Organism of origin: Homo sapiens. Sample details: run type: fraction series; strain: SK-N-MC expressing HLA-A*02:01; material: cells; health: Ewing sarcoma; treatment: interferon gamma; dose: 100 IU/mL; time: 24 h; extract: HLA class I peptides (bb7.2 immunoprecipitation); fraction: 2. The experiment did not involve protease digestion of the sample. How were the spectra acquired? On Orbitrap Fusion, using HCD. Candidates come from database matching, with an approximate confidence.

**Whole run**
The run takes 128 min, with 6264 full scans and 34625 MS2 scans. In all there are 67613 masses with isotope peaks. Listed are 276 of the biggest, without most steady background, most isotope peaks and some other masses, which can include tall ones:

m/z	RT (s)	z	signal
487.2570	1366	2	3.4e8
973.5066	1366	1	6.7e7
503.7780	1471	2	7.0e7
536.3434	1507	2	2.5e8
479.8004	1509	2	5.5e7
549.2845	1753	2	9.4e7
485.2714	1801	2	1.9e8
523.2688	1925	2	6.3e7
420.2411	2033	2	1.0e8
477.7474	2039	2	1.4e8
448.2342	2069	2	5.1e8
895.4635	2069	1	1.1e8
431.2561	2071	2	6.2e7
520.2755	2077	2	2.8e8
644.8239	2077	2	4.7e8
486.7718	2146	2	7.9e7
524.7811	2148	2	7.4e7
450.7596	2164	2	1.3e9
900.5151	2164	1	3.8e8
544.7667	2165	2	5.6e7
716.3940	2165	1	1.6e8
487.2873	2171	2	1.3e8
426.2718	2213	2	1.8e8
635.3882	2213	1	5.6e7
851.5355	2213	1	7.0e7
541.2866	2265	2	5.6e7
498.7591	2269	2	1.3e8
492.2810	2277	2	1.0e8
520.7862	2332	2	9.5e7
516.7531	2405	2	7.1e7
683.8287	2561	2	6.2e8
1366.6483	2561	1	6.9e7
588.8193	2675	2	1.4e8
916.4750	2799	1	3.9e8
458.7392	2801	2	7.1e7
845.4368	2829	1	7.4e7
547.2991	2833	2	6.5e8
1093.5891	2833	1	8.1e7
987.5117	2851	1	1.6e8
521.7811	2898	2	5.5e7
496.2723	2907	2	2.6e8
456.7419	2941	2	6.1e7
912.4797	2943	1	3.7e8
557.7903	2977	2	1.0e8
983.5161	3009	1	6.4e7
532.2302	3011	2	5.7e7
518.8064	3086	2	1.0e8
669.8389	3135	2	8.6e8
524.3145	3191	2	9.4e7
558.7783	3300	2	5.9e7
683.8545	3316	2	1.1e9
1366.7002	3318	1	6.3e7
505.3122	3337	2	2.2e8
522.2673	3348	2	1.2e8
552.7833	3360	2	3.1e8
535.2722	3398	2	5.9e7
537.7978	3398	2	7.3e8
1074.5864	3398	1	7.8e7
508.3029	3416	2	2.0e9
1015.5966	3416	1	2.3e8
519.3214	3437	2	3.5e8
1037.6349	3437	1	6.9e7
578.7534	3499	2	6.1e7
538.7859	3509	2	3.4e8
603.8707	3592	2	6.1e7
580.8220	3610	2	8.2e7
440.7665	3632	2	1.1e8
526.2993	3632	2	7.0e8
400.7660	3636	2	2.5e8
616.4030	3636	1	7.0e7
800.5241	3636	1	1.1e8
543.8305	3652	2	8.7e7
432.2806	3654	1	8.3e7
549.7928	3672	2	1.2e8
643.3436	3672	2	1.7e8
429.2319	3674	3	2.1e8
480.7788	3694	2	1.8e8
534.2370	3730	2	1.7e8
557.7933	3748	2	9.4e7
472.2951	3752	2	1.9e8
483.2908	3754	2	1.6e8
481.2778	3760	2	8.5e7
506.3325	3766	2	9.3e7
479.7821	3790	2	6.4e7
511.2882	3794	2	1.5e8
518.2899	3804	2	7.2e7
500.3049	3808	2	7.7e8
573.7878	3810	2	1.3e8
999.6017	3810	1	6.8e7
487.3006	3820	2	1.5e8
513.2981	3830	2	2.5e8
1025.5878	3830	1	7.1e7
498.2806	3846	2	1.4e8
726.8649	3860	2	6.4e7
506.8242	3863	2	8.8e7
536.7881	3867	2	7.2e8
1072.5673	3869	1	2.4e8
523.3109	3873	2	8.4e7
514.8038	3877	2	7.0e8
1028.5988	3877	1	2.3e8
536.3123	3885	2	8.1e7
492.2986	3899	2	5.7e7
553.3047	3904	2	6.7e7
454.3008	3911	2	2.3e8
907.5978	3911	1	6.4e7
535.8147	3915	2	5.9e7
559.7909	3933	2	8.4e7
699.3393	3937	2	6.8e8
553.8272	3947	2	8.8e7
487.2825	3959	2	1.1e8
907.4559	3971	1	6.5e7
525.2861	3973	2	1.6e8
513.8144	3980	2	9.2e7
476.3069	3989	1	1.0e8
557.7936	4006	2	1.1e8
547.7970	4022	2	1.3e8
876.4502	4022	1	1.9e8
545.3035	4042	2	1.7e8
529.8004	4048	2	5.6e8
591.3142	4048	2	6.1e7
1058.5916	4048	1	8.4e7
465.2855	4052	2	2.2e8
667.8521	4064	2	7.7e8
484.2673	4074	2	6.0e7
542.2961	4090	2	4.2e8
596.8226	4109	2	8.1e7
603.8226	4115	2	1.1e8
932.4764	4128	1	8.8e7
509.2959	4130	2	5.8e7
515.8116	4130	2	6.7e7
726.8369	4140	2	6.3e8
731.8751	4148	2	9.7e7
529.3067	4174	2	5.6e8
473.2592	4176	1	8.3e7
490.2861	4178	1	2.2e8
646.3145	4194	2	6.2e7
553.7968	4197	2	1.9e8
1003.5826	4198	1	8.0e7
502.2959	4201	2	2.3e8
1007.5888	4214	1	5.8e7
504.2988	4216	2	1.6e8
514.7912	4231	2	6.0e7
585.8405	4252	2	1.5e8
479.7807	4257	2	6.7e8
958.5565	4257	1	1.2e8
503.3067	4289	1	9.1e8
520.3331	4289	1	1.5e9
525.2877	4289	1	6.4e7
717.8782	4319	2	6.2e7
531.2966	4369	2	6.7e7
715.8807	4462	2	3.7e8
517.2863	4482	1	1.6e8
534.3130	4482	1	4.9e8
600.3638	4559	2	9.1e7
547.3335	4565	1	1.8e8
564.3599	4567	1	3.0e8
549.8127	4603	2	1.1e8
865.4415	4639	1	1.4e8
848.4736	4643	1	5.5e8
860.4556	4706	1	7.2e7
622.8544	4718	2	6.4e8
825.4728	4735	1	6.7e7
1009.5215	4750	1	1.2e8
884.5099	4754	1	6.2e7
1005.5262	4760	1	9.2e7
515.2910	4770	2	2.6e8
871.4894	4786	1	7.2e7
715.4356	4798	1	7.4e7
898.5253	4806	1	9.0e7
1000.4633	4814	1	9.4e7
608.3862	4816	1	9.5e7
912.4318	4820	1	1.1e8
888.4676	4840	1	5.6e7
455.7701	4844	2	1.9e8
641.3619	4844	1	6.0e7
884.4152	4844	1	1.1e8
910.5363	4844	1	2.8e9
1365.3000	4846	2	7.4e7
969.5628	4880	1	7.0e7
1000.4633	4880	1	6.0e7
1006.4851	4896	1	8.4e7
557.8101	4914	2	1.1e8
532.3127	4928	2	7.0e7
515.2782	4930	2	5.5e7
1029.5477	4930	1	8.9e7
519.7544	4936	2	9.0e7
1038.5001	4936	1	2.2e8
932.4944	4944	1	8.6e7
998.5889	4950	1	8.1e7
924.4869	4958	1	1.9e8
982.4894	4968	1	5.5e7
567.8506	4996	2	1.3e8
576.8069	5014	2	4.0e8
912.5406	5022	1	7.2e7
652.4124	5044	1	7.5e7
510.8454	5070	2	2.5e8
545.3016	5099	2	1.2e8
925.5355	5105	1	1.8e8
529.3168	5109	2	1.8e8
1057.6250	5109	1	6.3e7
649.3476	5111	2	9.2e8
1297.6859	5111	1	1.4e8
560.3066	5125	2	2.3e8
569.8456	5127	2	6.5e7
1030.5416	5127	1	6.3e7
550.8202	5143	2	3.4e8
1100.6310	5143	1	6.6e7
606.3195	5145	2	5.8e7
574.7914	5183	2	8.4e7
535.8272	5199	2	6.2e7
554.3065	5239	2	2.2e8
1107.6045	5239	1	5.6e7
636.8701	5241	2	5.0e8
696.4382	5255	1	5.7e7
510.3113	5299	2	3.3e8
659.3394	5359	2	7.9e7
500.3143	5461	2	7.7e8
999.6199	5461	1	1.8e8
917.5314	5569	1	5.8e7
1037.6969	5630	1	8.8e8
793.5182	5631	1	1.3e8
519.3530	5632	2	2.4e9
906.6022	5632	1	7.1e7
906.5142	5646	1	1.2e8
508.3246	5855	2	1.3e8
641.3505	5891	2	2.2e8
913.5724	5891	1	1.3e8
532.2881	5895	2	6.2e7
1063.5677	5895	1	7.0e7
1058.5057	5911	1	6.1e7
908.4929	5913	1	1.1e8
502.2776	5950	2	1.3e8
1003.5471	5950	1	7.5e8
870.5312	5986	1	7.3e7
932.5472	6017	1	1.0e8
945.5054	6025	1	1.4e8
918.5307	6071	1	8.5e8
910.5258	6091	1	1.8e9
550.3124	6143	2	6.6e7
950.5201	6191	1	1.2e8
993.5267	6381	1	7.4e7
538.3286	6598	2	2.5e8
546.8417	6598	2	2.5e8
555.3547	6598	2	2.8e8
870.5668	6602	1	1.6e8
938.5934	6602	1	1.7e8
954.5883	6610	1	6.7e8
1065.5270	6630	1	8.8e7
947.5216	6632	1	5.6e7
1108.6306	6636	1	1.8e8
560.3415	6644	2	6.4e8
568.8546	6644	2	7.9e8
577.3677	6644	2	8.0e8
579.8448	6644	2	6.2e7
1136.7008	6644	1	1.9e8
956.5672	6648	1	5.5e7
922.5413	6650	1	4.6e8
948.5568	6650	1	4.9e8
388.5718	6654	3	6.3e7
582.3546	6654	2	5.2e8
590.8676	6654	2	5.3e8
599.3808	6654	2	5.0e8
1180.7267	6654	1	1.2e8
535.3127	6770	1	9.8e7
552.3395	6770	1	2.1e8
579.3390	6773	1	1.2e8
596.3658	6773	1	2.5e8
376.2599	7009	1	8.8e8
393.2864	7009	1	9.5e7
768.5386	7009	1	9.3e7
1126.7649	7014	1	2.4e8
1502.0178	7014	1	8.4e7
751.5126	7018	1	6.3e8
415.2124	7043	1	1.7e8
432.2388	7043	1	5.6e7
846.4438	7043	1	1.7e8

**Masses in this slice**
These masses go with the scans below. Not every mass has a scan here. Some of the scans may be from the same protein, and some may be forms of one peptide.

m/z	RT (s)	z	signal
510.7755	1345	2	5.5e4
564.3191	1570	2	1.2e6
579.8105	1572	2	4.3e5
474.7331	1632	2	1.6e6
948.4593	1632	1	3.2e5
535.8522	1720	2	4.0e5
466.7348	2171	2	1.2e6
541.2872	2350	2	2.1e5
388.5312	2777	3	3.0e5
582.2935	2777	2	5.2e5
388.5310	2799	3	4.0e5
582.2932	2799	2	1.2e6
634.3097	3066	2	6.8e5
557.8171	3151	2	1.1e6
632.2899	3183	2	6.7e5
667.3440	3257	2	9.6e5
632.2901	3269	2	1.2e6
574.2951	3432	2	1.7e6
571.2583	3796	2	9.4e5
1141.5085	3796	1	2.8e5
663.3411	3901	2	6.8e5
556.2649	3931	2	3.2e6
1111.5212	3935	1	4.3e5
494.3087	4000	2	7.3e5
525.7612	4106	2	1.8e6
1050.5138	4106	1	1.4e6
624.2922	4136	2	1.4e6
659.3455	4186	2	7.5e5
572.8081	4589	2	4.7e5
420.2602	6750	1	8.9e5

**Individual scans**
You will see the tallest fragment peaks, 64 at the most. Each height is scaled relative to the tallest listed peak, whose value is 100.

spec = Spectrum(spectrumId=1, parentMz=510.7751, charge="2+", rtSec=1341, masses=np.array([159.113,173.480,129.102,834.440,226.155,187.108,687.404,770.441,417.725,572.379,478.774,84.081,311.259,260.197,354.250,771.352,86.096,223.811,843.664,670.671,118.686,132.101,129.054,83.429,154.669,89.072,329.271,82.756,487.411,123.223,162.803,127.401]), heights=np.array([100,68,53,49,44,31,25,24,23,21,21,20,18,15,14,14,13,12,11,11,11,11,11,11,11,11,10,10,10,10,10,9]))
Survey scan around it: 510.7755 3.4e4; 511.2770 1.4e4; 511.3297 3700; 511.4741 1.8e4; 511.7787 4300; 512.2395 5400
Matched peaks: [(132.101, "y1 +L"), (260.197, "y2 +K"), (572.379, "y5 +SPK"), (687.404, "y6 +D"), (834.440, "y7 +M(ox)"), (417.725, "y7²⁺"), (187.108, "b2 +SV"), (770.441, "y7-CH4SO"), (159.113, "a2"), (478.774, "precursor-CH4SO²⁺"), (226.155, "int. PK"), (354.250, "int. PKK"), (84.081, "Imm-K-NH3"), (86.096, "Imm-L/I")]
Candidate: SVM(ox)DSPKKL (prob. 0.99)

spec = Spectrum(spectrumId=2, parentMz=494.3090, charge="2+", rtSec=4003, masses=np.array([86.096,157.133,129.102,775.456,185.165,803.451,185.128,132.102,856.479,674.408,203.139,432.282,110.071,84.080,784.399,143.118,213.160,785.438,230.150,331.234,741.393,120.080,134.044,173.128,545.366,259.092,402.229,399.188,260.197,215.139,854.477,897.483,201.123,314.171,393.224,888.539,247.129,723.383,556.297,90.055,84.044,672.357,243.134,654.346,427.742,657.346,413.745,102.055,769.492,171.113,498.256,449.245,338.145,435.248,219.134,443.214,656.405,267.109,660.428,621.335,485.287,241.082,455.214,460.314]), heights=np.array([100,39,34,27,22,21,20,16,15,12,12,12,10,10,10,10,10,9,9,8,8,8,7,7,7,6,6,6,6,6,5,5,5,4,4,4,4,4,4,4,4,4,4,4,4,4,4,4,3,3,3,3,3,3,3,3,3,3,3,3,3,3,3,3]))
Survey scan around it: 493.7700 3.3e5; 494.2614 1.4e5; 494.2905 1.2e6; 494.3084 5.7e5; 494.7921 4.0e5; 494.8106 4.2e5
Matched peaks: [(132.102, "y1 +I"), (260.197, "y2 +K"), (545.366, "y5 +ATI"), (674.408, "y6 +E"), (775.456, "y7 +T"), (888.539, "y8 +I"), (213.160, "b2 +VI"), (185.165, "a2"), (84.044, "Imm-E-H2O"), (84.080, "Imm-K-NH3"), (86.096, "Imm-L/I"), (102.055, "Imm-E")]
Candidate: VITEATIKI (prob. 0.80); or VIDSLTVKI (prob. 0.10)
Different peptides fit this precursor.
Likely co-fragmented peptide: ALEELTKAL, 2+, precursor 494.29. Ions: b2 185.128, y2 203.139, b3 314.171, y3 331.234, y4 432.282, b4 443.214, b5 556.297, b6 657.346, b7 785.438, y7 803.451, b8 856.479

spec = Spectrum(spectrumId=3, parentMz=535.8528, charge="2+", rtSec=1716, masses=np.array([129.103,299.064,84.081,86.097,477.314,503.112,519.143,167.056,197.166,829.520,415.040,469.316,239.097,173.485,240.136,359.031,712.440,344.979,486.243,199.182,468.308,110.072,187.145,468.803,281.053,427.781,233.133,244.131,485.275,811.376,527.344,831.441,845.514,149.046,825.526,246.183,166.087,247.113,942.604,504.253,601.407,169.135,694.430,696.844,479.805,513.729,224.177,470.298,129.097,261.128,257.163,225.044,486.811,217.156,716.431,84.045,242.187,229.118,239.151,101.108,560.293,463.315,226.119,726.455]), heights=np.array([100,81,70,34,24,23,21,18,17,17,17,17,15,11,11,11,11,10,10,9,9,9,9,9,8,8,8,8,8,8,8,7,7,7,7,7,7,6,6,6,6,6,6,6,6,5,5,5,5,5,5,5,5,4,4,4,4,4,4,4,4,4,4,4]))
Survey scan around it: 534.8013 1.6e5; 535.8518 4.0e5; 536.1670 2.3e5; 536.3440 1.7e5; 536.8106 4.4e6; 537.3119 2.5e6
Matched peaks: [(217.156, "y2 +VV"), (601.407, "y5 +KQK"), (716.431, "y6 +D"), (829.520, "y7 +L"), (942.604, "y8 +I"), (242.187, "b2 +KI"), (470.298, "b4 +LD"), (726.455, "b6 +KQ"), (427.781, "b7²⁺ +K"), (477.314, "b8²⁺ +V"), (224.177, "b2-H2O"), (468.308, "b8-H2O²⁺"), (468.803, "b8-NH3²⁺"), (101.108, "a1"), (527.344, "precursor-NH3²⁺"), (84.045, "Imm-Q-NH3"), (84.081, "Imm-K-NH3"), (86.097, "Imm-L/I")]
Candidate: KILDKQKVV (prob. 0.95); or KIIKENKVV (prob. 0.05)
Different peptides fit this precursor.

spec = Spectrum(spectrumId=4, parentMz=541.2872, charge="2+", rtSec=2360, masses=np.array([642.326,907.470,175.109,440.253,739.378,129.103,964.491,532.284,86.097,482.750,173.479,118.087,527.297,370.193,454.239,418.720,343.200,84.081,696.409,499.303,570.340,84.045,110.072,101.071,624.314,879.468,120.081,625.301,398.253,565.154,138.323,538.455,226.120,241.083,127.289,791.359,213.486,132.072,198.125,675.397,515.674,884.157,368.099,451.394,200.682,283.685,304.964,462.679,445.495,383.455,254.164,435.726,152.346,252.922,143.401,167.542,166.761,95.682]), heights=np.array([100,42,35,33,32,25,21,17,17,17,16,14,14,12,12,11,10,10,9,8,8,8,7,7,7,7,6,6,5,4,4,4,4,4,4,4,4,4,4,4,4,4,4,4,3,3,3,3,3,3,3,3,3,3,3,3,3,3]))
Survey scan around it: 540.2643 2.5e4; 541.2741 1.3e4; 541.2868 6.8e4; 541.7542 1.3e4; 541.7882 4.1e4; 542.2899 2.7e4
Matched peaks: [(118.087, "y1 +V"), (175.109, "y2 +G"), (343.200, "y4 +PA"), (440.253, "y5 +P"), (398.253, "b3 +RLQ"), (527.297, "b4 +E"), (642.326, "b5 +D"), (739.378, "b6 +P"), (370.193, "b6²⁺"), (418.720, "b7²⁺ +P"), (907.470, "b8 +A"), (454.239, "b8²⁺"), (964.491, "b9 +G"), (482.750, "b9²⁺"), (624.314, "b5-H2O"), (625.301, "b5-NH3"), (499.303, "a4"), (532.284, "precursor-H2O²⁺"), (226.120, "int. PAG"), (84.045, "Imm-E-H2O"), (86.097, "Imm-L/I"), (101.071, "Imm-Q")]
Candidate: RLQEDPPAGV (prob. 0.99)

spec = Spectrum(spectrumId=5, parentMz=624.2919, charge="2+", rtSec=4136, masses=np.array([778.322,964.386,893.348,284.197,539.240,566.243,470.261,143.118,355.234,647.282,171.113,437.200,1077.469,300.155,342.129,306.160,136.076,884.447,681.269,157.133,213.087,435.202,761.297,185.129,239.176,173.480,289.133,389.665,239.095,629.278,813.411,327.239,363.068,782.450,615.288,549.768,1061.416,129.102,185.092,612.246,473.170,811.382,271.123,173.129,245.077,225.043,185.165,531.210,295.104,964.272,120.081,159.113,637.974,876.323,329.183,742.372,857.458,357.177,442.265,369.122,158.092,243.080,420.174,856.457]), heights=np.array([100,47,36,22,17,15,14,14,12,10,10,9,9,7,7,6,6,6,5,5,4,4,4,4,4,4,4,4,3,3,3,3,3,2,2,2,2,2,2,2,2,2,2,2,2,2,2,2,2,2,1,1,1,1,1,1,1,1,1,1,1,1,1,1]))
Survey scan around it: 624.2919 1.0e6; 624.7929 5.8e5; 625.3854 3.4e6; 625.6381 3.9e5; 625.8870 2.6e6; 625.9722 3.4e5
Matched peaks: [(306.160, "y2 +RM"), (437.200, "y3 +M"), (566.243, "y4 +E"), (681.269, "y5 +D"), (778.322, "y6 +P"), (389.665, "y6²⁺"), (893.348, "y7 +D"), (964.386, "y8 +A"), (1077.469, "y9 +I"), (539.240, "y9²⁺"), (171.113, "b2 +GL"), (284.197, "b3 +I"), (355.234, "b4 +A"), (470.261, "b5 +D"), (811.382, "b8 +PDE"), (549.768, "b10²⁺ +MR"), (289.133, "y2-NH3"), (420.174, "y3-NH3"), (761.297, "y6-NH3"), (876.323, "y7-NH3"), (143.118, "a2"), (327.239, "a4"), (442.265, "a5"), (615.288, "precursor-H2O²⁺"), (157.133, "int. IA-CO"), (185.092, "int. DP-CO"), (185.129, "int. IA"), (213.087, "int. DP"), (245.077, "int. DE"), (300.155, "int. IAD"), (342.129, "int. PDE"), (473.170, "int. PDEM")]
Candidate: GLIADPDEMRM (prob. 0.99)

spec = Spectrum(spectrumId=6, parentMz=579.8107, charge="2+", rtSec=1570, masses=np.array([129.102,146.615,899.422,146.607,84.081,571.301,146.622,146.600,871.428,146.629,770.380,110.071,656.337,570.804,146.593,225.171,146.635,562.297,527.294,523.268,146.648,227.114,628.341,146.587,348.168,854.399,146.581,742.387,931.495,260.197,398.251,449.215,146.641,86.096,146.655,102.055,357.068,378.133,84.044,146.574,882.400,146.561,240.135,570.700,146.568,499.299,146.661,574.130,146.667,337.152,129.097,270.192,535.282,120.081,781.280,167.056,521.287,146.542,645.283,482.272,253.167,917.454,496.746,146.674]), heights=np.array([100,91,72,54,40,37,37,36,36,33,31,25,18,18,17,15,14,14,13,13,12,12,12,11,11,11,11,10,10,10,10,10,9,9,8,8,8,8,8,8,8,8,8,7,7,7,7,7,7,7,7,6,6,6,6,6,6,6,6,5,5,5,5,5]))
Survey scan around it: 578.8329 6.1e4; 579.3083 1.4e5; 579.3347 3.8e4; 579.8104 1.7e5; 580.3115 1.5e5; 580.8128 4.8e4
Matched peaks: [(260.197, "y2 +KL"), (270.192, "b2 +RL"), (398.251, "b3 +Q"), (527.294, "b4 +E"), (656.337, "b5 +E"), (770.380, "b6 +N"), (899.422, "b7 +E"), (253.167, "b2-NH3"), (882.400, "b7-NH3"), (499.299, "a4"), (628.341, "a5"), (742.387, "a6"), (871.428, "a7"), (570.804, "precursor-H2O²⁺"), (571.301, "precursor-NH3²⁺"), (84.044, "Imm-E-H2O"), (84.081, "Imm-K-NH3"), (86.096, "Imm-L/I"), (102.055, "Imm-E")]
Candidate: RLQEENEKL (prob. 0.99)

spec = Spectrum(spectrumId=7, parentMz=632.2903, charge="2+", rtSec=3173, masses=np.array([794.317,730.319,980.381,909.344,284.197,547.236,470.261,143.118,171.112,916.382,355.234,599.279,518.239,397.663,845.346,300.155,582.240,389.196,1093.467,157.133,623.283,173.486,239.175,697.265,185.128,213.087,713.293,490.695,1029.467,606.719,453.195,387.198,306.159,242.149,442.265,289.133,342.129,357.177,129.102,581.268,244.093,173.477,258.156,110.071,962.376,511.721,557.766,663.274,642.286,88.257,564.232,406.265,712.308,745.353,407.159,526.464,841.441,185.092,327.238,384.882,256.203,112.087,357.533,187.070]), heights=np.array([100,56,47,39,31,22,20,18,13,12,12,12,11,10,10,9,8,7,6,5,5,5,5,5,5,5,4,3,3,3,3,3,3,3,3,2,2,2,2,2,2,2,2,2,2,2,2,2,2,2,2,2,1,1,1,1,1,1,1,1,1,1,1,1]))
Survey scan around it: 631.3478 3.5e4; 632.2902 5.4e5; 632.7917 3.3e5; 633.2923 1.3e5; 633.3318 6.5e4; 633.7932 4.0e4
Against scan 5, the neutral mass is about 16.00 Da heavier. The peaks in common include scan 5's b2, b3, b4, b5 and y2. Moved by the same mass, divided by the ion's charge: that scan's b10²⁺ to 557.766, y3 to 453.195, y4 to 582.240, y5 to 697.265, y6 to 794.317.
Matched peaks: [(306.159, "y2 +RM"), (453.195, "y3 +M(ox)"), (582.240, "y4 +E"), (697.265, "y5 +D"), (794.317, "y6 +P"), (397.663, "y6²⁺"), (909.344, "y7 +D"), (980.381, "y8 +A"), (490.695, "y8²⁺"), (1093.467, "y9 +I"), (547.236, "y9²⁺"), (171.112, "b2 +GL"), (284.197, "b3 +I"), (355.234, "b4 +A"), (470.261, "b5 +D"), (557.766, "b10²⁺"), (289.133, "y2-NH3"), (389.196, "y3-CH4SO"), (518.239, "y4-CH4SO"), (564.232, "y4-H2O"), (730.319, "y6-CH4SO"), (845.346, "y7-CH4SO"), (916.382, "y8-CH4SO"), (962.376, "y8-H2O"), (1029.467, "y9-CH4SO"), (143.118, "a2"), (256.203, "a3"), (327.238, "a4"), (442.265, "a5"), (623.283, "precursor-H2O²⁺"), (157.133, "int. IA-CO"), (185.092, "int. DP-CO"), (185.128, "int. IA"), (187.070, "int. AD"), (213.087, "int. DP"), (300.155, "int. IAD"), (342.129, "int. PDE"), (112.087, "Imm-R-NH3")]
Candidate: GLIADPDEM(ox)RM (prob. 0.99)

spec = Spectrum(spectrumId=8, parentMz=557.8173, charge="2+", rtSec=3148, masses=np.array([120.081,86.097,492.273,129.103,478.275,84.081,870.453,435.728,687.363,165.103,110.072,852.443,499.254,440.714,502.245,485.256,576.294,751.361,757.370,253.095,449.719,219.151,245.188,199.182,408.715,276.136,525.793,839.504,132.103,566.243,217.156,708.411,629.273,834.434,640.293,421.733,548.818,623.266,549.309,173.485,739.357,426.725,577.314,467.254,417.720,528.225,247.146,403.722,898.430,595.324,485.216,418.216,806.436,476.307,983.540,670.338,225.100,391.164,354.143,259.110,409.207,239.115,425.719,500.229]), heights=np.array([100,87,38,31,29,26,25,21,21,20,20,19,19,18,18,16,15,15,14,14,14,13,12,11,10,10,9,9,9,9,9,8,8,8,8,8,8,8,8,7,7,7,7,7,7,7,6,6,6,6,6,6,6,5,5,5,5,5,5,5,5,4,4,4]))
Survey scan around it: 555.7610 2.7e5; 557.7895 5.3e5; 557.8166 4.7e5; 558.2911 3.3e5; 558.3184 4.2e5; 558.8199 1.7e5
Matched peaks: [(132.103, "y1 +L"), (245.188, "y2 +I"), (839.504, "y7"), (276.136, "b2 +FQ"), (391.164, "b3 +D"), (528.225, "b4 +H"), (629.273, "b5 +T"), (757.370, "b6 +K"), (870.453, "b7 +L"), (435.728, "b7²⁺"), (983.540, "b8 +I"), (492.273, "b8²⁺"), (259.110, "b2-NH3"), (739.357, "b6-H2O"), (852.443, "b7-H2O"), (426.725, "b7-H2O²⁺"), (500.229, "a4"), (548.818, "precursor-H2O²⁺"), (549.309, "precursor-NH3²⁺"), (225.100, "int. DH-CO"), (239.115, "int. HT"), (253.095, "int. DH"), (354.143, "int. DHT"), (84.081, "Imm-K-NH3"), (86.097, "Imm-L/I"), (110.072, "Imm-H"), (120.081, "Imm-F")]
Candidate: FQDHTKLIL (prob. 0.99)
Likely co-fragmented peptide: RM(ox)FDGKFVV, 2+, precursor 557.79. Ions: y2 217.156, b4 566.243, b5 623.266, b6 751.361, b7 898.430

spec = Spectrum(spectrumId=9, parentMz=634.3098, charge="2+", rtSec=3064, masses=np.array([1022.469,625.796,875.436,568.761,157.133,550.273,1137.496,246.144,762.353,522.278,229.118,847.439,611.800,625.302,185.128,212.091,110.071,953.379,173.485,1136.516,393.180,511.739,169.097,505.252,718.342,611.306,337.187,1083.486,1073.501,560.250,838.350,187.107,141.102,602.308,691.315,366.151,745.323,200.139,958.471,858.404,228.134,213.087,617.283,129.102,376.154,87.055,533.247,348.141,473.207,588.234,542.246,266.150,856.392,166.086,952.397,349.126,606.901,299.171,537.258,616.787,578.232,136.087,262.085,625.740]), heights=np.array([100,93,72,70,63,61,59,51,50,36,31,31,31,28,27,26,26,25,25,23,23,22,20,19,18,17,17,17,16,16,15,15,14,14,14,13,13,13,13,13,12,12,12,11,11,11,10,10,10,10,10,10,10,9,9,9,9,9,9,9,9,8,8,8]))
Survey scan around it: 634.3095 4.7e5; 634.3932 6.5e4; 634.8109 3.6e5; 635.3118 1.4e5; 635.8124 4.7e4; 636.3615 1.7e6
Matched peaks: [(246.144, "y2 +NL"), (393.180, "y3 +M(ox)"), (718.342, "y6 +PDI"), (1083.486, "y9 +NNH"), (542.246, "y9²⁺"), (185.128, "b2 +AL"), (299.171, "b3 +N"), (550.273, "b5 +NH"), (762.353, "b7 +PD"), (875.436, "b8 +I"), (1022.469, "b9 +M(ox)"), (511.739, "b9²⁺"), (1136.516, "b10 +N"), (568.761, "b10²⁺"), (228.134, "y2-H2O"), (229.118, "y2-NH3"), (376.154, "y3-NH3"), (533.247, "b5-NH3"), (745.323, "b7-NH3"), (858.404, "b8-NH3"), (958.471, "b9-CH4SO"), (560.250, "b10-NH3²⁺"), (157.133, "a2"), (522.278, "a5"), (847.439, "a8"), (602.308, "precursor-CH4SO²⁺"), (625.302, "precursor-H2O²⁺"), (625.796, "precursor-NH3²⁺"), (213.087, "int. PD"), (262.085, "int. M(ox)N"), (366.151, "int. NNH"), (473.207, "int. PDIM(ox)"), (87.055, "Imm-N"), (110.071, "Imm-H")]
Candidate: ALNNHPDIM(ox)NL (prob. 0.99)

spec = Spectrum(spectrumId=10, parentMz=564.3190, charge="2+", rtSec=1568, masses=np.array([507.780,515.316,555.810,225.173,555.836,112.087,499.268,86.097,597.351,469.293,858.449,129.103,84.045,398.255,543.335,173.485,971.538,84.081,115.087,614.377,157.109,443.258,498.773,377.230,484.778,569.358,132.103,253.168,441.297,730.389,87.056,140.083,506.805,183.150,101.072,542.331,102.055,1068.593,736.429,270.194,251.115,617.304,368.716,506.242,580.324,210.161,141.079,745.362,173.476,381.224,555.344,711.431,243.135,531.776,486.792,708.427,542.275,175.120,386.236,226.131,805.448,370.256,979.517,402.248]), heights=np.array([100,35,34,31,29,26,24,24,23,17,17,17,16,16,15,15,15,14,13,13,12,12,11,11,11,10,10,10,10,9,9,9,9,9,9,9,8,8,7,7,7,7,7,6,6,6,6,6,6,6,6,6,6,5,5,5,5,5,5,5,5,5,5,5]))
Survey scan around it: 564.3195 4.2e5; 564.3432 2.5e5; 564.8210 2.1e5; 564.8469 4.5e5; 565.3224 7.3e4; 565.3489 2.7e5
Matched peaks: [(132.103, "y1 +L"), (730.389, "y6"), (858.449, "y7 +Q"), (971.538, "y8 +L"), (270.194, "b2 +RL"), (398.255, "b3 +Q"), (469.293, "b4 +A"), (597.351, "b5 +Q"), (377.230, "b6²⁺ +R"), (498.773, "b8²⁺ +NE"), (243.135, "y2-H2O"), (253.168, "b2-NH3"), (381.224, "b3-NH3"), (580.324, "b5-NH3"), (736.429, "b6-NH3"), (368.716, "b6-NH3²⁺"), (979.517, "b8-NH3"), (370.256, "a3"), (441.297, "a4"), (569.358, "a5"), (555.810, "precursor-NH3²⁺"), (84.045, "Imm-E-H2O"), (86.097, "Imm-L/I"), (87.056, "Imm-N"), (101.072, "Imm-Q"), (102.055, "Imm-E"), (112.087, "Imm-R-NH3")]
Candidate: RLQAQRNEL (prob. 0.99)

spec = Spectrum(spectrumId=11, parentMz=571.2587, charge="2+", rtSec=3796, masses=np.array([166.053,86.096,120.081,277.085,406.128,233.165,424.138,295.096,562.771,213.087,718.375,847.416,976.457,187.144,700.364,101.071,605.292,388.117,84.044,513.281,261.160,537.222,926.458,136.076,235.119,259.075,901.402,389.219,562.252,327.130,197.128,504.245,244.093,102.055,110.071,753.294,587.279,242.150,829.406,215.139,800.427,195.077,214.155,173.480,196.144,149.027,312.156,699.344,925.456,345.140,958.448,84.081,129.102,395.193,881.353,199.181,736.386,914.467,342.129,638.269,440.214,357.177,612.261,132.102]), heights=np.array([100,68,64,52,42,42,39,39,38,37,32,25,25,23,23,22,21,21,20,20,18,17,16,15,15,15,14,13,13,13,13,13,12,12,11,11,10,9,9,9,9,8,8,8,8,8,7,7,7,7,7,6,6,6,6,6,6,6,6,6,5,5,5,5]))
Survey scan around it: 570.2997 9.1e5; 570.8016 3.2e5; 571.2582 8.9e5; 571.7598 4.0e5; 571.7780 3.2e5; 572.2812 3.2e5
Matched peaks: [(166.053, "y1 +M(ox)"), (295.096, "y2 +E"), (424.138, "y3 +E"), (537.222, "y4 +I"), (638.269, "y5 +T"), (753.294, "y6 +D"), (881.353, "y7 +Q"), (261.160, "b2 +FL"), (389.219, "b3 +Q"), (504.245, "b4 +D"), (605.292, "b5 +T"), (718.375, "b6 +I"), (847.416, "b7 +E"), (976.457, "b8 +E"), (277.085, "y2-H2O"), (406.128, "y3-H2O"), (587.279, "b5-H2O"), (700.364, "b6-H2O"), (829.406, "b7-H2O"), (958.448, "b8-H2O"), (233.165, "a2"), (562.252, "precursor-H2O²⁺"), (187.144, "int. TI-CO"), (197.128, "int. TI-H2O"), (214.155, "int. LQ-CO"), (215.139, "int. TI"), (242.150, "int. LQ"), (244.093, "int. QD"), (327.130, "int. QDT-H2O"), (345.140, "int. QDT"), (357.177, "int. LQD"), (84.044, "Imm-E-H2O"), (86.096, "Imm-L/I"), (101.071, "Imm-Q"), (102.055, "Imm-E"), (120.081, "Imm-F")]
Candidate: FLQDTIEEM(ox) (prob. 0.99)

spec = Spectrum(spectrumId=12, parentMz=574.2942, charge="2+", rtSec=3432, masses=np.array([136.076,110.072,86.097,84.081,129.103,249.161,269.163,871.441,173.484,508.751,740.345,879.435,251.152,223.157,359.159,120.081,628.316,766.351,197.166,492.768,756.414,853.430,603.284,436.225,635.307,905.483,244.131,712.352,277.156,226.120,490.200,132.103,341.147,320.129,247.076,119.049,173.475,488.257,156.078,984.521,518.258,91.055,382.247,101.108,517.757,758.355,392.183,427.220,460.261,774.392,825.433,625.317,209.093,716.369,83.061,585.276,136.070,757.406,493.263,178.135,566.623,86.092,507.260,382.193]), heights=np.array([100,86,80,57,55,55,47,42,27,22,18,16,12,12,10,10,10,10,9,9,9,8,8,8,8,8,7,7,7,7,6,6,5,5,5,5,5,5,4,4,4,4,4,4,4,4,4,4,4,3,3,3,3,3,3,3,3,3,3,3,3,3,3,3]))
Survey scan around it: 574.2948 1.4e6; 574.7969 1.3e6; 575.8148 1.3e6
Matched peaks: [(132.103, "y1 +I"), (269.163, "y2 +H"), (382.247, "y3 +I"), (628.316, "y5 +DM"), (756.414, "y6 +K"), (871.441, "y7 +D"), (436.225, "y7²⁺"), (984.521, "y8 +I"), (492.768, "y8²⁺"), (277.156, "b2 +YI"), (392.183, "b3 +D"), (635.307, "b5 +KD"), (766.351, "b6 +M"), (879.435, "b7 +I"), (508.751, "b8²⁺ +H"), (251.152, "y2-H2O"), (853.430, "y7-H2O"), (427.220, "y7-H2O²⁺"), (249.161, "a2"), (244.131, "int. DK"), (247.076, "int. DM"), (359.159, "int. DKD"), (382.193, "int. MIH"), (488.257, "int. KDMI"), (490.200, "int. DKDM"), (84.081, "Imm-K-NH3"), (86.097, "Imm-L/I"), (101.108, "Imm-K"), (110.072, "Imm-H"), (136.076, "Imm-Y")]
Candidate: YIDKDMIHI (prob. 0.99)

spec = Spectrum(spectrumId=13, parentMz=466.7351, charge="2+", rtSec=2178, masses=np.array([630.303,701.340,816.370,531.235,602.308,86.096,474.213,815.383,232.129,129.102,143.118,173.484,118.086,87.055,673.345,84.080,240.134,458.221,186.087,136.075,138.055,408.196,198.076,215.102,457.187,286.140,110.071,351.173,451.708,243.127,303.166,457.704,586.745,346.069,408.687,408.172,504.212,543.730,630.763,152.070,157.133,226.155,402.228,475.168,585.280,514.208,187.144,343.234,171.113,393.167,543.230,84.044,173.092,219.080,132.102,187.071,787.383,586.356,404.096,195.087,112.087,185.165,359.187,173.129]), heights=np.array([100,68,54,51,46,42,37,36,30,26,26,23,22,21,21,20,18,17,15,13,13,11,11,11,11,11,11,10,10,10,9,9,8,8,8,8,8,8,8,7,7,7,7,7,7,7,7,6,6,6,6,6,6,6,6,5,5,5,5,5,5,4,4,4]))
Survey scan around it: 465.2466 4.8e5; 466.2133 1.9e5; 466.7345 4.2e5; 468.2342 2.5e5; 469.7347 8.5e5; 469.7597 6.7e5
Matched peaks: [(118.086, "y1 +V"), (232.129, "y2 +N"), (303.166, "y3 +A"), (359.187, "b3 +RMA"), (474.213, "b4 +D"), (531.235, "b5 +G"), (630.303, "b6 +V"), (701.340, "b7 +A"), (351.173, "b7²⁺"), (815.383, "b8 +N"), (408.196, "b8²⁺"), (215.102, "y2-NH3"), (286.140, "y3-NH3"), (457.187, "b4-NH3"), (514.208, "b5-NH3"), (602.308, "a6"), (673.345, "a7"), (787.383, "a8"), (458.221, "precursor-NH3²⁺"), (143.118, "int. VA-CO"), (171.113, "int. VA"), (186.087, "int. AN"), (187.071, "int. AD"), (87.055, "Imm-N"), (112.087, "Imm-R-NH3")]
Candidate: RMADGVANV (prob. 0.99)

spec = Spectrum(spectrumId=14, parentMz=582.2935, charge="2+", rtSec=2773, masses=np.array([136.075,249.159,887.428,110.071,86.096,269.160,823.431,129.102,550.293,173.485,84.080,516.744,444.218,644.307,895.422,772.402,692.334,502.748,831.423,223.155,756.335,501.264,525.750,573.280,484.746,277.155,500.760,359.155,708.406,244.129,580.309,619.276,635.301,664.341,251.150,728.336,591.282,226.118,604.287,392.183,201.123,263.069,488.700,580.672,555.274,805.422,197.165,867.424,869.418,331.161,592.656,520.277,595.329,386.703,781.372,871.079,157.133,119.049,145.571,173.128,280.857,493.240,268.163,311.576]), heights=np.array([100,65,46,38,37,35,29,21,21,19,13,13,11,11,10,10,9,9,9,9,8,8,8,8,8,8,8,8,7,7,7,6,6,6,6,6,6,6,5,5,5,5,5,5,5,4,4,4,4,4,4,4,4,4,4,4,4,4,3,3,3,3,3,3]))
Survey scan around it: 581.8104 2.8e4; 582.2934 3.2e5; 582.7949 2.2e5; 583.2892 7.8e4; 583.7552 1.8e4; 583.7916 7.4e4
Against scan 12, the neutral mass is about 16.00 Da heavier. The peaks in common include that scan's b2, b3, b5 and y2. Shifted by that mass, divided by the ion's charge: scan 12's b7 to 895.422, b8²⁺ to 516.744, y5 to 644.307, y6 to 772.402, y7 to 887.428.
Matched peaks: [(269.160, "y2 +HI"), (644.307, "y5 +DM(ox)I"), (772.402, "y6 +K"), (386.703, "y6²⁺"), (887.428, "y7 +D"), (444.218, "y7²⁺"), (500.760, "y8²⁺ +I"), (277.155, "b2 +YI"), (392.183, "b3 +D"), (520.277, "b4 +K"), (635.301, "b5 +D"), (895.422, "b7 +M(ox)I"), (516.744, "b8²⁺ +H"), (251.150, "y2-H2O"), (580.309, "y5-CH4SO"), (708.406, "y6-CH4SO"), (823.431, "y7-CH4SO"), (869.418, "y7-H2O"), (831.423, "b7-CH4SO"), (249.159, "a2"), (867.424, "a7"), (550.293, "precursor-CH4SO²⁺"), (244.129, "int. DK"), (263.069, "int. DM(ox)"), (359.155, "int. DKD"), (84.080, "Imm-K-NH3"), (86.096, "Imm-L/I"), (110.071, "Imm-H"), (136.075, "Imm-Y"), (501.264, "y8²⁺ iso1")]
Candidate: YIDKDM(ox)IHI (prob. 0.99)

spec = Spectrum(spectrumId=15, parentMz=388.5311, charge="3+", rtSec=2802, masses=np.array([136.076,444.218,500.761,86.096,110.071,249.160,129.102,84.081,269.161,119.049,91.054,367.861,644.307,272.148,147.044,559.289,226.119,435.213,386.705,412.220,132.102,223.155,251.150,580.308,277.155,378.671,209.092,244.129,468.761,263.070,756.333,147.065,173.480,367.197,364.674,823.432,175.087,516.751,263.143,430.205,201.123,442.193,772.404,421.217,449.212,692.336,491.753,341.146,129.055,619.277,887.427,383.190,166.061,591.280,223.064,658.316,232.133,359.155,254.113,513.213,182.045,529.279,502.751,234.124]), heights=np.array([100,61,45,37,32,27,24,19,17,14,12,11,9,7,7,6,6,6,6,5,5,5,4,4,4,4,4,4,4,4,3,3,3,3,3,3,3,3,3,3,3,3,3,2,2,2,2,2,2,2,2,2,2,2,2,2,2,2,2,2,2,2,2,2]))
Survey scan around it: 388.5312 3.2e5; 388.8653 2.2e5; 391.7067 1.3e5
The same neutral mass as scan 14, at another charge and at about the same time. Shared peaks include that scan's b2, y2, y5, y6, y6²⁺, y7, y7²⁺ and y8²⁺.
Matched peaks: [(132.102, "y1 +I"), (269.161, "y2 +H"), (529.279, "y4 +M(ox)I"), (644.307, "y5 +D"), (772.404, "y6 +K"), (386.705, "y6²⁺"), (887.427, "y7 +D"), (444.218, "y7²⁺"), (500.761, "y8²⁺ +I"), (277.155, "b2 +YI"), (251.150, "y2-H2O"), (580.308, "y5-CH4SO"), (823.432, "y7-CH4SO"), (412.220, "y7-CH4SO²⁺"), (435.213, "y7-H2O²⁺"), (468.761, "y8-CH4SO²⁺"), (491.753, "y8-H2O²⁺"), (249.160, "a2"), (367.197, "precursor-CH4SO³⁺"), (244.129, "int. DK"), (263.070, "int. DM(ox)"), (359.155, "int. DKD"), (513.213, "int. DM(ox)IH"), (84.081, "Imm-K-NH3"), (86.096, "Imm-L/I"), (110.071, "Imm-H"), (136.076, "Imm-Y")]
Candidate: YIDKDM(ox)IHI (prob. 0.99)

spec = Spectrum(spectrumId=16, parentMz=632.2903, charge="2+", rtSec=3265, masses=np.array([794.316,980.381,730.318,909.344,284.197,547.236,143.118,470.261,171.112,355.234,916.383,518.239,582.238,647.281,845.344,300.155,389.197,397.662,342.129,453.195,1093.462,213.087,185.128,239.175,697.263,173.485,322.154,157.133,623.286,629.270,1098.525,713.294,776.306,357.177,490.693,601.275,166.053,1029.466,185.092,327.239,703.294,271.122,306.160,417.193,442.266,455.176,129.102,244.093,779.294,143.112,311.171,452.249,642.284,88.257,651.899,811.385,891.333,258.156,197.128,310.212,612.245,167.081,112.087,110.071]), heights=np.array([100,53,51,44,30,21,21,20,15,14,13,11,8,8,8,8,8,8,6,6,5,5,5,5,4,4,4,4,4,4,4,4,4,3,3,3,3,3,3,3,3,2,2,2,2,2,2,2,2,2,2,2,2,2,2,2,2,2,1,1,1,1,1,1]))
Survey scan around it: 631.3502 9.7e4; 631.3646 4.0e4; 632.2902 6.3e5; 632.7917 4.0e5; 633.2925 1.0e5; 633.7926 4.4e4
The same precursor as scan 7, but 2 min later. A modification may sit on another residue here, which would move the fragments between the two sites. Recurring here: that scan's y5, y6, y6²⁺, y7, y8, y8²⁺, y9 and y9²⁺.
Matched peaks: [(166.053, "y1 +M(ox)"), (322.154, "y2 +R"), (453.195, "y3 +M"), (582.238, "y4 +E"), (697.263, "y5 +D"), (794.316, "y6 +P"), (397.662, "y6²⁺"), (909.344, "y7 +D"), (455.176, "y7²⁺"), (980.381, "y8 +A"), (490.693, "y8²⁺"), (1093.462, "y9 +I"), (547.236, "y9²⁺"), (171.112, "b2 +GL"), (284.197, "b3 +I"), (355.234, "b4 +A"), (470.261, "b5 +D"), (811.385, "b8 +PDE"), (1098.525, "b10 +MR"), (258.156, "y2-CH4SO"), (389.197, "y3-CH4SO"), (518.239, "y4-CH4SO"), (730.318, "y6-CH4SO"), (776.306, "y6-H2O"), (845.344, "y7-CH4SO"), (891.333, "y7-H2O"), (916.383, "y8-CH4SO"), (1029.466, "y9-CH4SO"), (452.249, "b5-H2O"), (143.118, "a2"), (327.239, "a4"), (442.266, "a5"), (623.286, "precursor-H2O²⁺"), (157.133, "int. IA-CO"), (185.092, "int. DP-CO"), (185.128, "int. IA"), (213.087, "int. DP"), (300.155, "int. IAD"), (342.129, "int. PDE"), (417.193, "int. EMR"), (629.270, "int. PDEMR"), (112.087, "Imm-R-NH3")]
Candidate: GLIADPDEMRM(ox) (prob. 0.99)

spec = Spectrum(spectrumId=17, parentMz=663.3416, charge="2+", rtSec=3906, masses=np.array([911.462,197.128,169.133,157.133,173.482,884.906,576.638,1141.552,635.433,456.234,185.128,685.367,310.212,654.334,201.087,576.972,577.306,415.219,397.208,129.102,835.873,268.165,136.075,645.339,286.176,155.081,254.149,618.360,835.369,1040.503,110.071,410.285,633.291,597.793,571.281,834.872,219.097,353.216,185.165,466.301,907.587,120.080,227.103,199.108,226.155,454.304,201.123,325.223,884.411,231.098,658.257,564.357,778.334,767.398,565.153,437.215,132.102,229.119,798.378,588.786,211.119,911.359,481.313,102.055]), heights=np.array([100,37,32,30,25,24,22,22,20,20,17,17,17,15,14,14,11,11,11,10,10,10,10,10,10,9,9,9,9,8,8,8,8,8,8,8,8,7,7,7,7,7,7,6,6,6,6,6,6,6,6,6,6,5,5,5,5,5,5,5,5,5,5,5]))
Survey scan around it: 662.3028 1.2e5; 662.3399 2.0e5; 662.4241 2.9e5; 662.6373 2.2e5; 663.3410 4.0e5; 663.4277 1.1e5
Matched peaks: [(132.102, "y1 +L"), (685.367, "y5"), (911.462, "y7 +PE"), (456.234, "y7²⁺"), (1040.503, "y8 +E"), (1141.552, "y9 +T"), (571.281, "y9²⁺"), (185.128, "b2 +AL"), (286.176, "b3 +T"), (415.219, "b4 +E"), (597.793, "b10²⁺"), (268.165, "b3-H2O"), (397.208, "b4-H2O"), (588.786, "b10-H2O²⁺"), (157.133, "a2"), (654.334, "precursor-H2O²⁺"), (102.055, "Imm-E"), (136.075, "Imm-Y")]
Candidate: ALTEPEARYYL (prob. 0.99)

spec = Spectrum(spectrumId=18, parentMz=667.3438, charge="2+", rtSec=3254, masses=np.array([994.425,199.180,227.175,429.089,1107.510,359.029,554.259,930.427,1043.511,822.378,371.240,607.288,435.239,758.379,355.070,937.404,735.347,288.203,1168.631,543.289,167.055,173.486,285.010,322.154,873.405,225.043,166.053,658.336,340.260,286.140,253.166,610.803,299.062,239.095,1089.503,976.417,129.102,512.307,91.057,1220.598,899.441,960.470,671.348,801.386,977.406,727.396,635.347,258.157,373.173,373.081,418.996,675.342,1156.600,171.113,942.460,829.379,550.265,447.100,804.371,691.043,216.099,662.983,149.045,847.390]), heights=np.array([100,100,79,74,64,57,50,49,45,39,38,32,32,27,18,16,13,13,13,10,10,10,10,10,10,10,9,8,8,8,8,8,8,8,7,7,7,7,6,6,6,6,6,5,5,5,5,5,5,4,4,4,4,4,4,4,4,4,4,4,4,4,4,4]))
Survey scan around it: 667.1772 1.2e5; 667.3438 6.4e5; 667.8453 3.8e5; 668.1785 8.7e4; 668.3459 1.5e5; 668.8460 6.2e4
Matched peaks: [(166.053, "y1 +M(ox)"), (322.154, "y2 +R"), (435.239, "y3 +L"), (550.265, "y4 +D"), (607.288, "y5 +G"), (735.347, "y6 +Q"), (822.378, "y7 +S"), (937.404, "y8 +D"), (994.425, "y9 +G"), (1107.510, "y10 +L"), (554.259, "y10²⁺"), (1220.598, "y11 +L"), (610.803, "y11²⁺"), (227.175, "b2 +IL"), (340.260, "b3 +L"), (512.307, "b5 +GD"), (727.396, "b7 +SQ"), (899.441, "b9 +GD"), (1168.631, "b11 +LR"), (258.157, "y2-CH4SO"), (371.240, "y3-CH4SO"), (543.289, "y5-CH4SO"), (671.348, "y6-CH4SO"), (758.379, "y7-CH4SO"), (804.371, "y7-H2O"), (873.405, "y8-CH4SO"), (930.427, "y9-CH4SO"), (976.417, "y9-H2O"), (977.406, "y9-NH3"), (1043.511, "y10-CH4SO"), (1089.503, "y10-H2O"), (1156.600, "y11-CH4SO"), (199.180, "a2"), (635.347, "precursor-CH4SO²⁺"), (658.336, "precursor-H2O²⁺"), (171.113, "int. LG"), (216.099, "int. SQ"), (286.140, "int. LGD"), (373.173, "int. LGDS")]
Candidate: ILLGDSQGDLRM(ox) (prob. 0.99)

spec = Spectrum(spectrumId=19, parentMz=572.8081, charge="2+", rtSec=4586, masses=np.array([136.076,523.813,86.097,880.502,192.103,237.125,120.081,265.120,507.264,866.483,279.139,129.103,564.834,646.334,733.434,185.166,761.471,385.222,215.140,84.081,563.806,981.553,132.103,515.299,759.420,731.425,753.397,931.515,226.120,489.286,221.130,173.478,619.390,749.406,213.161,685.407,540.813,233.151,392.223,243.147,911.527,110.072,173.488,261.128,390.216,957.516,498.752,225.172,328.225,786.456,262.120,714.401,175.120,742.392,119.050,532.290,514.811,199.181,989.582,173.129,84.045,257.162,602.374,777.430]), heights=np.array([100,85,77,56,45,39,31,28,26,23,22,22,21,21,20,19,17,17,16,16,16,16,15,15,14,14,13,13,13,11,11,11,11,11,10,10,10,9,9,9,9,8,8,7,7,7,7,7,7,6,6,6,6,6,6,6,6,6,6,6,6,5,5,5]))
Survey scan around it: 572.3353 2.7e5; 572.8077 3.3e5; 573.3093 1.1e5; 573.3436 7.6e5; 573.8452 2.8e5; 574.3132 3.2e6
Matched peaks: [(132.103, "y1 +L"), (279.139, "y2 +M(ox)"), (392.223, "y3 +L"), (619.390, "y5 +KV"), (733.434, "y6 +N"), (880.502, "y7 +F"), (981.553, "y8 +T"), (265.120, "b2 +YT"), (753.397, "b6"), (866.483, "b7 +L"), (507.264, "b8²⁺ +M(ox)"), (215.140, "y2-CH4SO"), (261.128, "y2-H2O"), (328.225, "y3-CH4SO"), (498.752, "b8-NH3²⁺"), (237.125, "a2"), (540.813, "precursor-CH4SO²⁺"), (563.806, "precursor-H2O²⁺"), (185.166, "int. VL-CO"), (213.161, "int. VL"), (243.147, "int. NK"), (262.120, "int. FN"), (390.216, "int. FNK"), (489.286, "int. FNKV"), (84.081, "Imm-K-NH3"), (86.097, "Imm-L/I"), (120.081, "Imm-F"), (136.076, "Imm-Y")]
Candidate: YTFNKVLM(ox)L (prob. 0.99)
Likely co-fragmented peptide: RLDFNLIRV, 2+, precursor 573.34. Ions: b3 385.222, b4 532.290, b5 646.334, b6 759.420, y6 761.471, y8 989.582

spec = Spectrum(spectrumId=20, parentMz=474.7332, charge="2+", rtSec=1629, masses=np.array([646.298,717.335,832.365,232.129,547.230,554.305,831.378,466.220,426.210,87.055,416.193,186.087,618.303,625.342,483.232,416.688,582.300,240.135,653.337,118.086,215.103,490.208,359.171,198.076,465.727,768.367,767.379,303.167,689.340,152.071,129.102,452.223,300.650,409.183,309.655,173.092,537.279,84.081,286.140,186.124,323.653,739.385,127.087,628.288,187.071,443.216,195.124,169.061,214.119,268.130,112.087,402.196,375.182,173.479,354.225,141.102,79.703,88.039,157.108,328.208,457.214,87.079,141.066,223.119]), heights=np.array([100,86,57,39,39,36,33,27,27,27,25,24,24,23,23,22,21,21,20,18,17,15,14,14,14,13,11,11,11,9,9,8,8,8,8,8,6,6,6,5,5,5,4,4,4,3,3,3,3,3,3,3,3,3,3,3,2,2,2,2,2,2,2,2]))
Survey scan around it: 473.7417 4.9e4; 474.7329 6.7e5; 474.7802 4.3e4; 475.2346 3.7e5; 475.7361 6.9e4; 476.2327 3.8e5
Relative to scan 13, this peptide measures about 16.00 Da heavier. The peaks in common include that scan's y1, y2 and y3. Shifted by that mass: scan 13's b3 to 375.182, b4 to 490.208, b5 to 547.230, b6 to 646.298, b7 to 717.335.
Matched peaks: [(118.086, "y1 +V"), (232.129, "y2 +N"), (303.167, "y3 +A"), (375.182, "b3 +RM(ox)A"), (490.208, "b4 +D"), (547.230, "b5 +G"), (646.298, "b6 +V"), (323.653, "b6²⁺"), (717.335, "b7 +A"), (359.171, "b7²⁺"), (831.378, "b8 +N"), (416.193, "b8²⁺"), (214.119, "y2-H2O"), (215.103, "y2-NH3"), (286.140, "y3-NH3"), (426.210, "b4-CH4SO"), (483.232, "b5-CH4SO"), (582.300, "b6-CH4SO"), (628.288, "b6-H2O"), (653.337, "b7-CH4SO"), (767.379, "b8-CH4SO"), (618.303, "a6"), (689.340, "a7"), (465.727, "precursor-H2O²⁺"), (466.220, "precursor-NH3²⁺"), (186.087, "int. AN"), (187.071, "int. AD"), (87.055, "Imm-N"), (88.039, "Imm-D"), (112.087, "Imm-R-NH3")]
Candidate: RM(ox)ADGVANV (prob. 0.99)

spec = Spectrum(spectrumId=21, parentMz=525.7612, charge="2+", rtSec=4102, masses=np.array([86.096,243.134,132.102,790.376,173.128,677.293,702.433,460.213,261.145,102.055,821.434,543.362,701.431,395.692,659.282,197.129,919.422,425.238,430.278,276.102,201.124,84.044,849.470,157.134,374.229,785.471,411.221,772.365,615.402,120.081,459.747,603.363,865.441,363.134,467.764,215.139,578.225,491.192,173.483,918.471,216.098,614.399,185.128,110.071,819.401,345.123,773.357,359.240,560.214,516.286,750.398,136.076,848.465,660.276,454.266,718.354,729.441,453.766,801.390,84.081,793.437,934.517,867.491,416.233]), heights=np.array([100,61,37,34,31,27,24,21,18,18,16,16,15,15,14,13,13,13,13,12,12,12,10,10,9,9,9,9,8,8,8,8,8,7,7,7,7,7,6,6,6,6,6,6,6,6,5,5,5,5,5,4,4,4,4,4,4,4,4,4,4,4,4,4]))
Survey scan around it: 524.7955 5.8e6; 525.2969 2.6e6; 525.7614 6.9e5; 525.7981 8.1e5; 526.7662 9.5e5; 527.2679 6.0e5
Matched peaks: [(132.102, "y1 +L"), (261.145, "y2 +E"), (374.229, "y3 +I"), (216.098, "b2 +SQ"), (363.134, "b3 +M(ox)"), (491.192, "b4 +Q"), (578.225, "b5 +S"), (677.293, "b6 +V"), (790.376, "b7 +I"), (919.422, "b8 +E"), (243.134, "y2-H2O"), (345.123, "b3-H2O"), (560.214, "b5-H2O"), (659.282, "b6-H2O"), (772.365, "b7-H2O"), (773.357, "b7-NH3"), (276.102, "int. QM(ox)"), (84.044, "Imm-E-H2O"), (86.096, "Imm-L/I"), (102.055, "Imm-E")]
Candidate: SQM(ox)QSVIEL (prob. 0.99)
Likely co-fragmented peptide: SLM(ox)SALAARL, 2+, precursor 524.79. Ions: b2 201.124, y3 359.240, y4 430.278, y5 543.362, y6 614.399, y7 701.431, y8 848.465

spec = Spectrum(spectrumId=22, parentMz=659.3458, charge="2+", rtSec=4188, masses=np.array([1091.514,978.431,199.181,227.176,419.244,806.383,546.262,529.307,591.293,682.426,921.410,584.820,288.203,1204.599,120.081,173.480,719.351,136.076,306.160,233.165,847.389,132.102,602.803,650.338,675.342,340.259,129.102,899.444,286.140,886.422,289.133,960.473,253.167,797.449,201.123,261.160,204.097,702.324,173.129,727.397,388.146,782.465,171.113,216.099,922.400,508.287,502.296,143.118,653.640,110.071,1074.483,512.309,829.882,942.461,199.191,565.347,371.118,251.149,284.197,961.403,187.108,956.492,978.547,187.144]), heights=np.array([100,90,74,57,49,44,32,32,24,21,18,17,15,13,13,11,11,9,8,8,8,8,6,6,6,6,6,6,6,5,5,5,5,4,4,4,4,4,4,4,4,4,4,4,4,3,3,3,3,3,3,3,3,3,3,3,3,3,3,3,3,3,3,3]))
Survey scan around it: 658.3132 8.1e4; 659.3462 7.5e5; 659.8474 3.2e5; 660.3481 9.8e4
Compared with scan 18, this peptide measures about 16.00 Da lighter. Shared peaks include that scan's b2, b3, b5, b7 and b9. Moved by the same mass: scan 18's y2 to 306.160, y3 to 419.244, y5 to 591.293, y6 to 719.351, y7 to 806.383.
Matched peaks: [(306.160, "y2 +RM"), (419.244, "y3 +L"), (591.293, "y5 +GD"), (719.351, "y6 +Q"), (806.383, "y7 +S"), (921.410, "y8 +D"), (978.431, "y9 +G"), (1091.514, "y10 +L"), (546.262, "y10²⁺"), (1204.599, "y11 +L"), (602.803, "y11²⁺"), (227.176, "b2 +IL"), (340.259, "b3 +L"), (512.309, "b5 +GD"), (727.397, "b7 +SQ"), (899.444, "b9 +GD"), (584.820, "b11²⁺ +LR"), (289.133, "y2-NH3"), (702.324, "y6-NH3"), (961.403, "y9-NH3"), (1074.483, "y10-NH3"), (199.181, "a2"), (650.338, "precursor-H2O²⁺"), (143.118, "int. LG-CO"), (171.113, "int. LG"), (216.099, "int. SQ"), (284.197, "int. LLG"), (286.140, "int. LGD"), (388.146, "int. GDSQ")]
Candidate: ILLGDSQGDLRM (prob. 0.99)

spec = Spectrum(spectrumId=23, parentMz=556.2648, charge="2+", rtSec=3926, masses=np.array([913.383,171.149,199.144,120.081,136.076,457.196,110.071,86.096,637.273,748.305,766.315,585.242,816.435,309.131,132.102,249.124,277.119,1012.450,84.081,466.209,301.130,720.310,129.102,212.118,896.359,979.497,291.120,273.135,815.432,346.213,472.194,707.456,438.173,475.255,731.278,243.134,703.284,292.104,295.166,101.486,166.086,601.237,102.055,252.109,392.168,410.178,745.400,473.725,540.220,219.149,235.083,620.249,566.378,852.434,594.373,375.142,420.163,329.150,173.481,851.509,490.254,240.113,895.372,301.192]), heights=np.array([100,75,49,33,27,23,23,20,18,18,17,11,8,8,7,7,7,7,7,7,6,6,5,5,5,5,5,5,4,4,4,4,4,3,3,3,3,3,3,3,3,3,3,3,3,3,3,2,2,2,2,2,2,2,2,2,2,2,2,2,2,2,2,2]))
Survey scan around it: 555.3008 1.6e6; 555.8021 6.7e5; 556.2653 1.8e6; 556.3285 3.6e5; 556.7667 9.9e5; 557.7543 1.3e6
Matched peaks: [(166.086, "y1 +F"), (329.150, "y2 +Y"), (466.209, "y3 +H"), (637.273, "y5 +GN"), (766.315, "y6 +E"), (913.383, "y7 +F"), (457.196, "y7²⁺"), (1012.450, "y8 +V"), (199.144, "b2 +VV"), (346.213, "b3 +F"), (475.255, "b4 +E"), (473.725, "b8²⁺"), (620.249, "y5-NH3"), (748.305, "y6-H2O"), (895.372, "y7-H2O"), (896.359, "y7-NH3"), (171.149, "a2"), (249.124, "int. FE-CO"), (252.109, "int. NH"), (273.135, "int. HY-CO"), (277.119, "int. FE"), (301.130, "int. HY"), (309.131, "int. GNH"), (438.173, "int. EGNH"), (472.194, "int. GNHY"), (102.055, "Imm-E"), (110.071, "Imm-H"), (120.081, "Imm-F"), (136.076, "Imm-Y")]
Candidate: VVFEGNHYF (prob. 0.99)

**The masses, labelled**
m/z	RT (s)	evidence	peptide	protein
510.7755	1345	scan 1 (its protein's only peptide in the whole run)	SVM(ox)DSPKKL	THAP6 (rests on one peptide)
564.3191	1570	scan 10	RLQAQRNEL	PSMC5
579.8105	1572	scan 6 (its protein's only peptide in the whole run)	RLQEENEKL	LZTFL1 (rests on one peptide)
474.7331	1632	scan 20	RM(ox)ADGVANV	NT5C3A
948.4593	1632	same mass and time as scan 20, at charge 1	RM(ox)ADGVANV	NT5C3A
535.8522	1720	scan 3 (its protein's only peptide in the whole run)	KILDKQKVV	PRKACA (or a close relative) (rests on one peptide)
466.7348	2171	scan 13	RMADGVANV	NT5C3A
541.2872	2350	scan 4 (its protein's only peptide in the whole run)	RLQEDPPAGV	UBE2A (rests on one peptide)
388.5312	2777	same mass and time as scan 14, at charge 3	YIDKDM(ox)IHI	EIF3L
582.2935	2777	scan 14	YIDKDM(ox)IHI	EIF3L
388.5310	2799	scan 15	YIDKDM(ox)IHI	EIF3L
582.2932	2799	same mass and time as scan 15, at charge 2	YIDKDM(ox)IHI	EIF3L
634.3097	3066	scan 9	ALNNHPDIM(ox)NL	FEM1C
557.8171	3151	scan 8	FQDHTKLIL	PLK1
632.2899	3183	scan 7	GLIADPDEM(ox)RM	FEM1C
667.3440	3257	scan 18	ILLGDSQGDLRM(ox)	NT5C3A
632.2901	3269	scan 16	GLIADPDEMRM(ox)	FEM1C
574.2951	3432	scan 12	YIDKDMIHI	EIF3L
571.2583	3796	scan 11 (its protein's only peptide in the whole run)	FLQDTIEEM(ox)	LETM1 (rests on one peptide)
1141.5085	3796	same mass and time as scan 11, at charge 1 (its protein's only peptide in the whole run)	FLQDTIEEM(ox)	LETM1 (rests on one peptide)
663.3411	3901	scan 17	ALTEPEARYYL	PLK1
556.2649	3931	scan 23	VVFEGNHYF	RPN1
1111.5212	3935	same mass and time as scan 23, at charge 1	VVFEGNHYF	RPN1
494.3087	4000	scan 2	VITEATIKI (uncertain)	-
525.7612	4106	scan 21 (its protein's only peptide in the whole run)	SQM(ox)QSVIEL	IARS1 (rests on one peptide)
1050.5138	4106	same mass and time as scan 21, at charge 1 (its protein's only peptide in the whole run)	SQM(ox)QSVIEL	IARS1 (rests on one peptide)
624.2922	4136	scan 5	GLIADPDEMRM	FEM1C
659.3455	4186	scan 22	ILLGDSQGDLRM	NT5C3A
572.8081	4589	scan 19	YTFNKVLM(ox)L	RPN1
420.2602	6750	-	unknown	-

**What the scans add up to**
- Scans 5, 7, 9 and 16: 2 peptides of Protein fem-1 homolog C (FEM1C, Q96JP0). These scans cover residues 310-320 and 536-546 of its 617 residues.
- Scans 8 and 17: 2 peptides of Serine/threonine-protein kinase PLK1 (PLK1, P53350). These scans cover residues 147-157 and 535-543 of its 603 residues.
- Scans 13, 18, 20 and 22: 2 peptides of Cytosolic 5'-nucleotidase 3A (NT5C3A, Q9H0P0). These scans cover residues 273-291 of its 336 residues.
- Scans 19 and 23: 2 peptides of Dolichyl-diphosphooligosaccharide--protein glycosyltransferase subunit 1 (RPN1, P04843). These scans cover residues 154-162 and 428-436 of its 607 residues.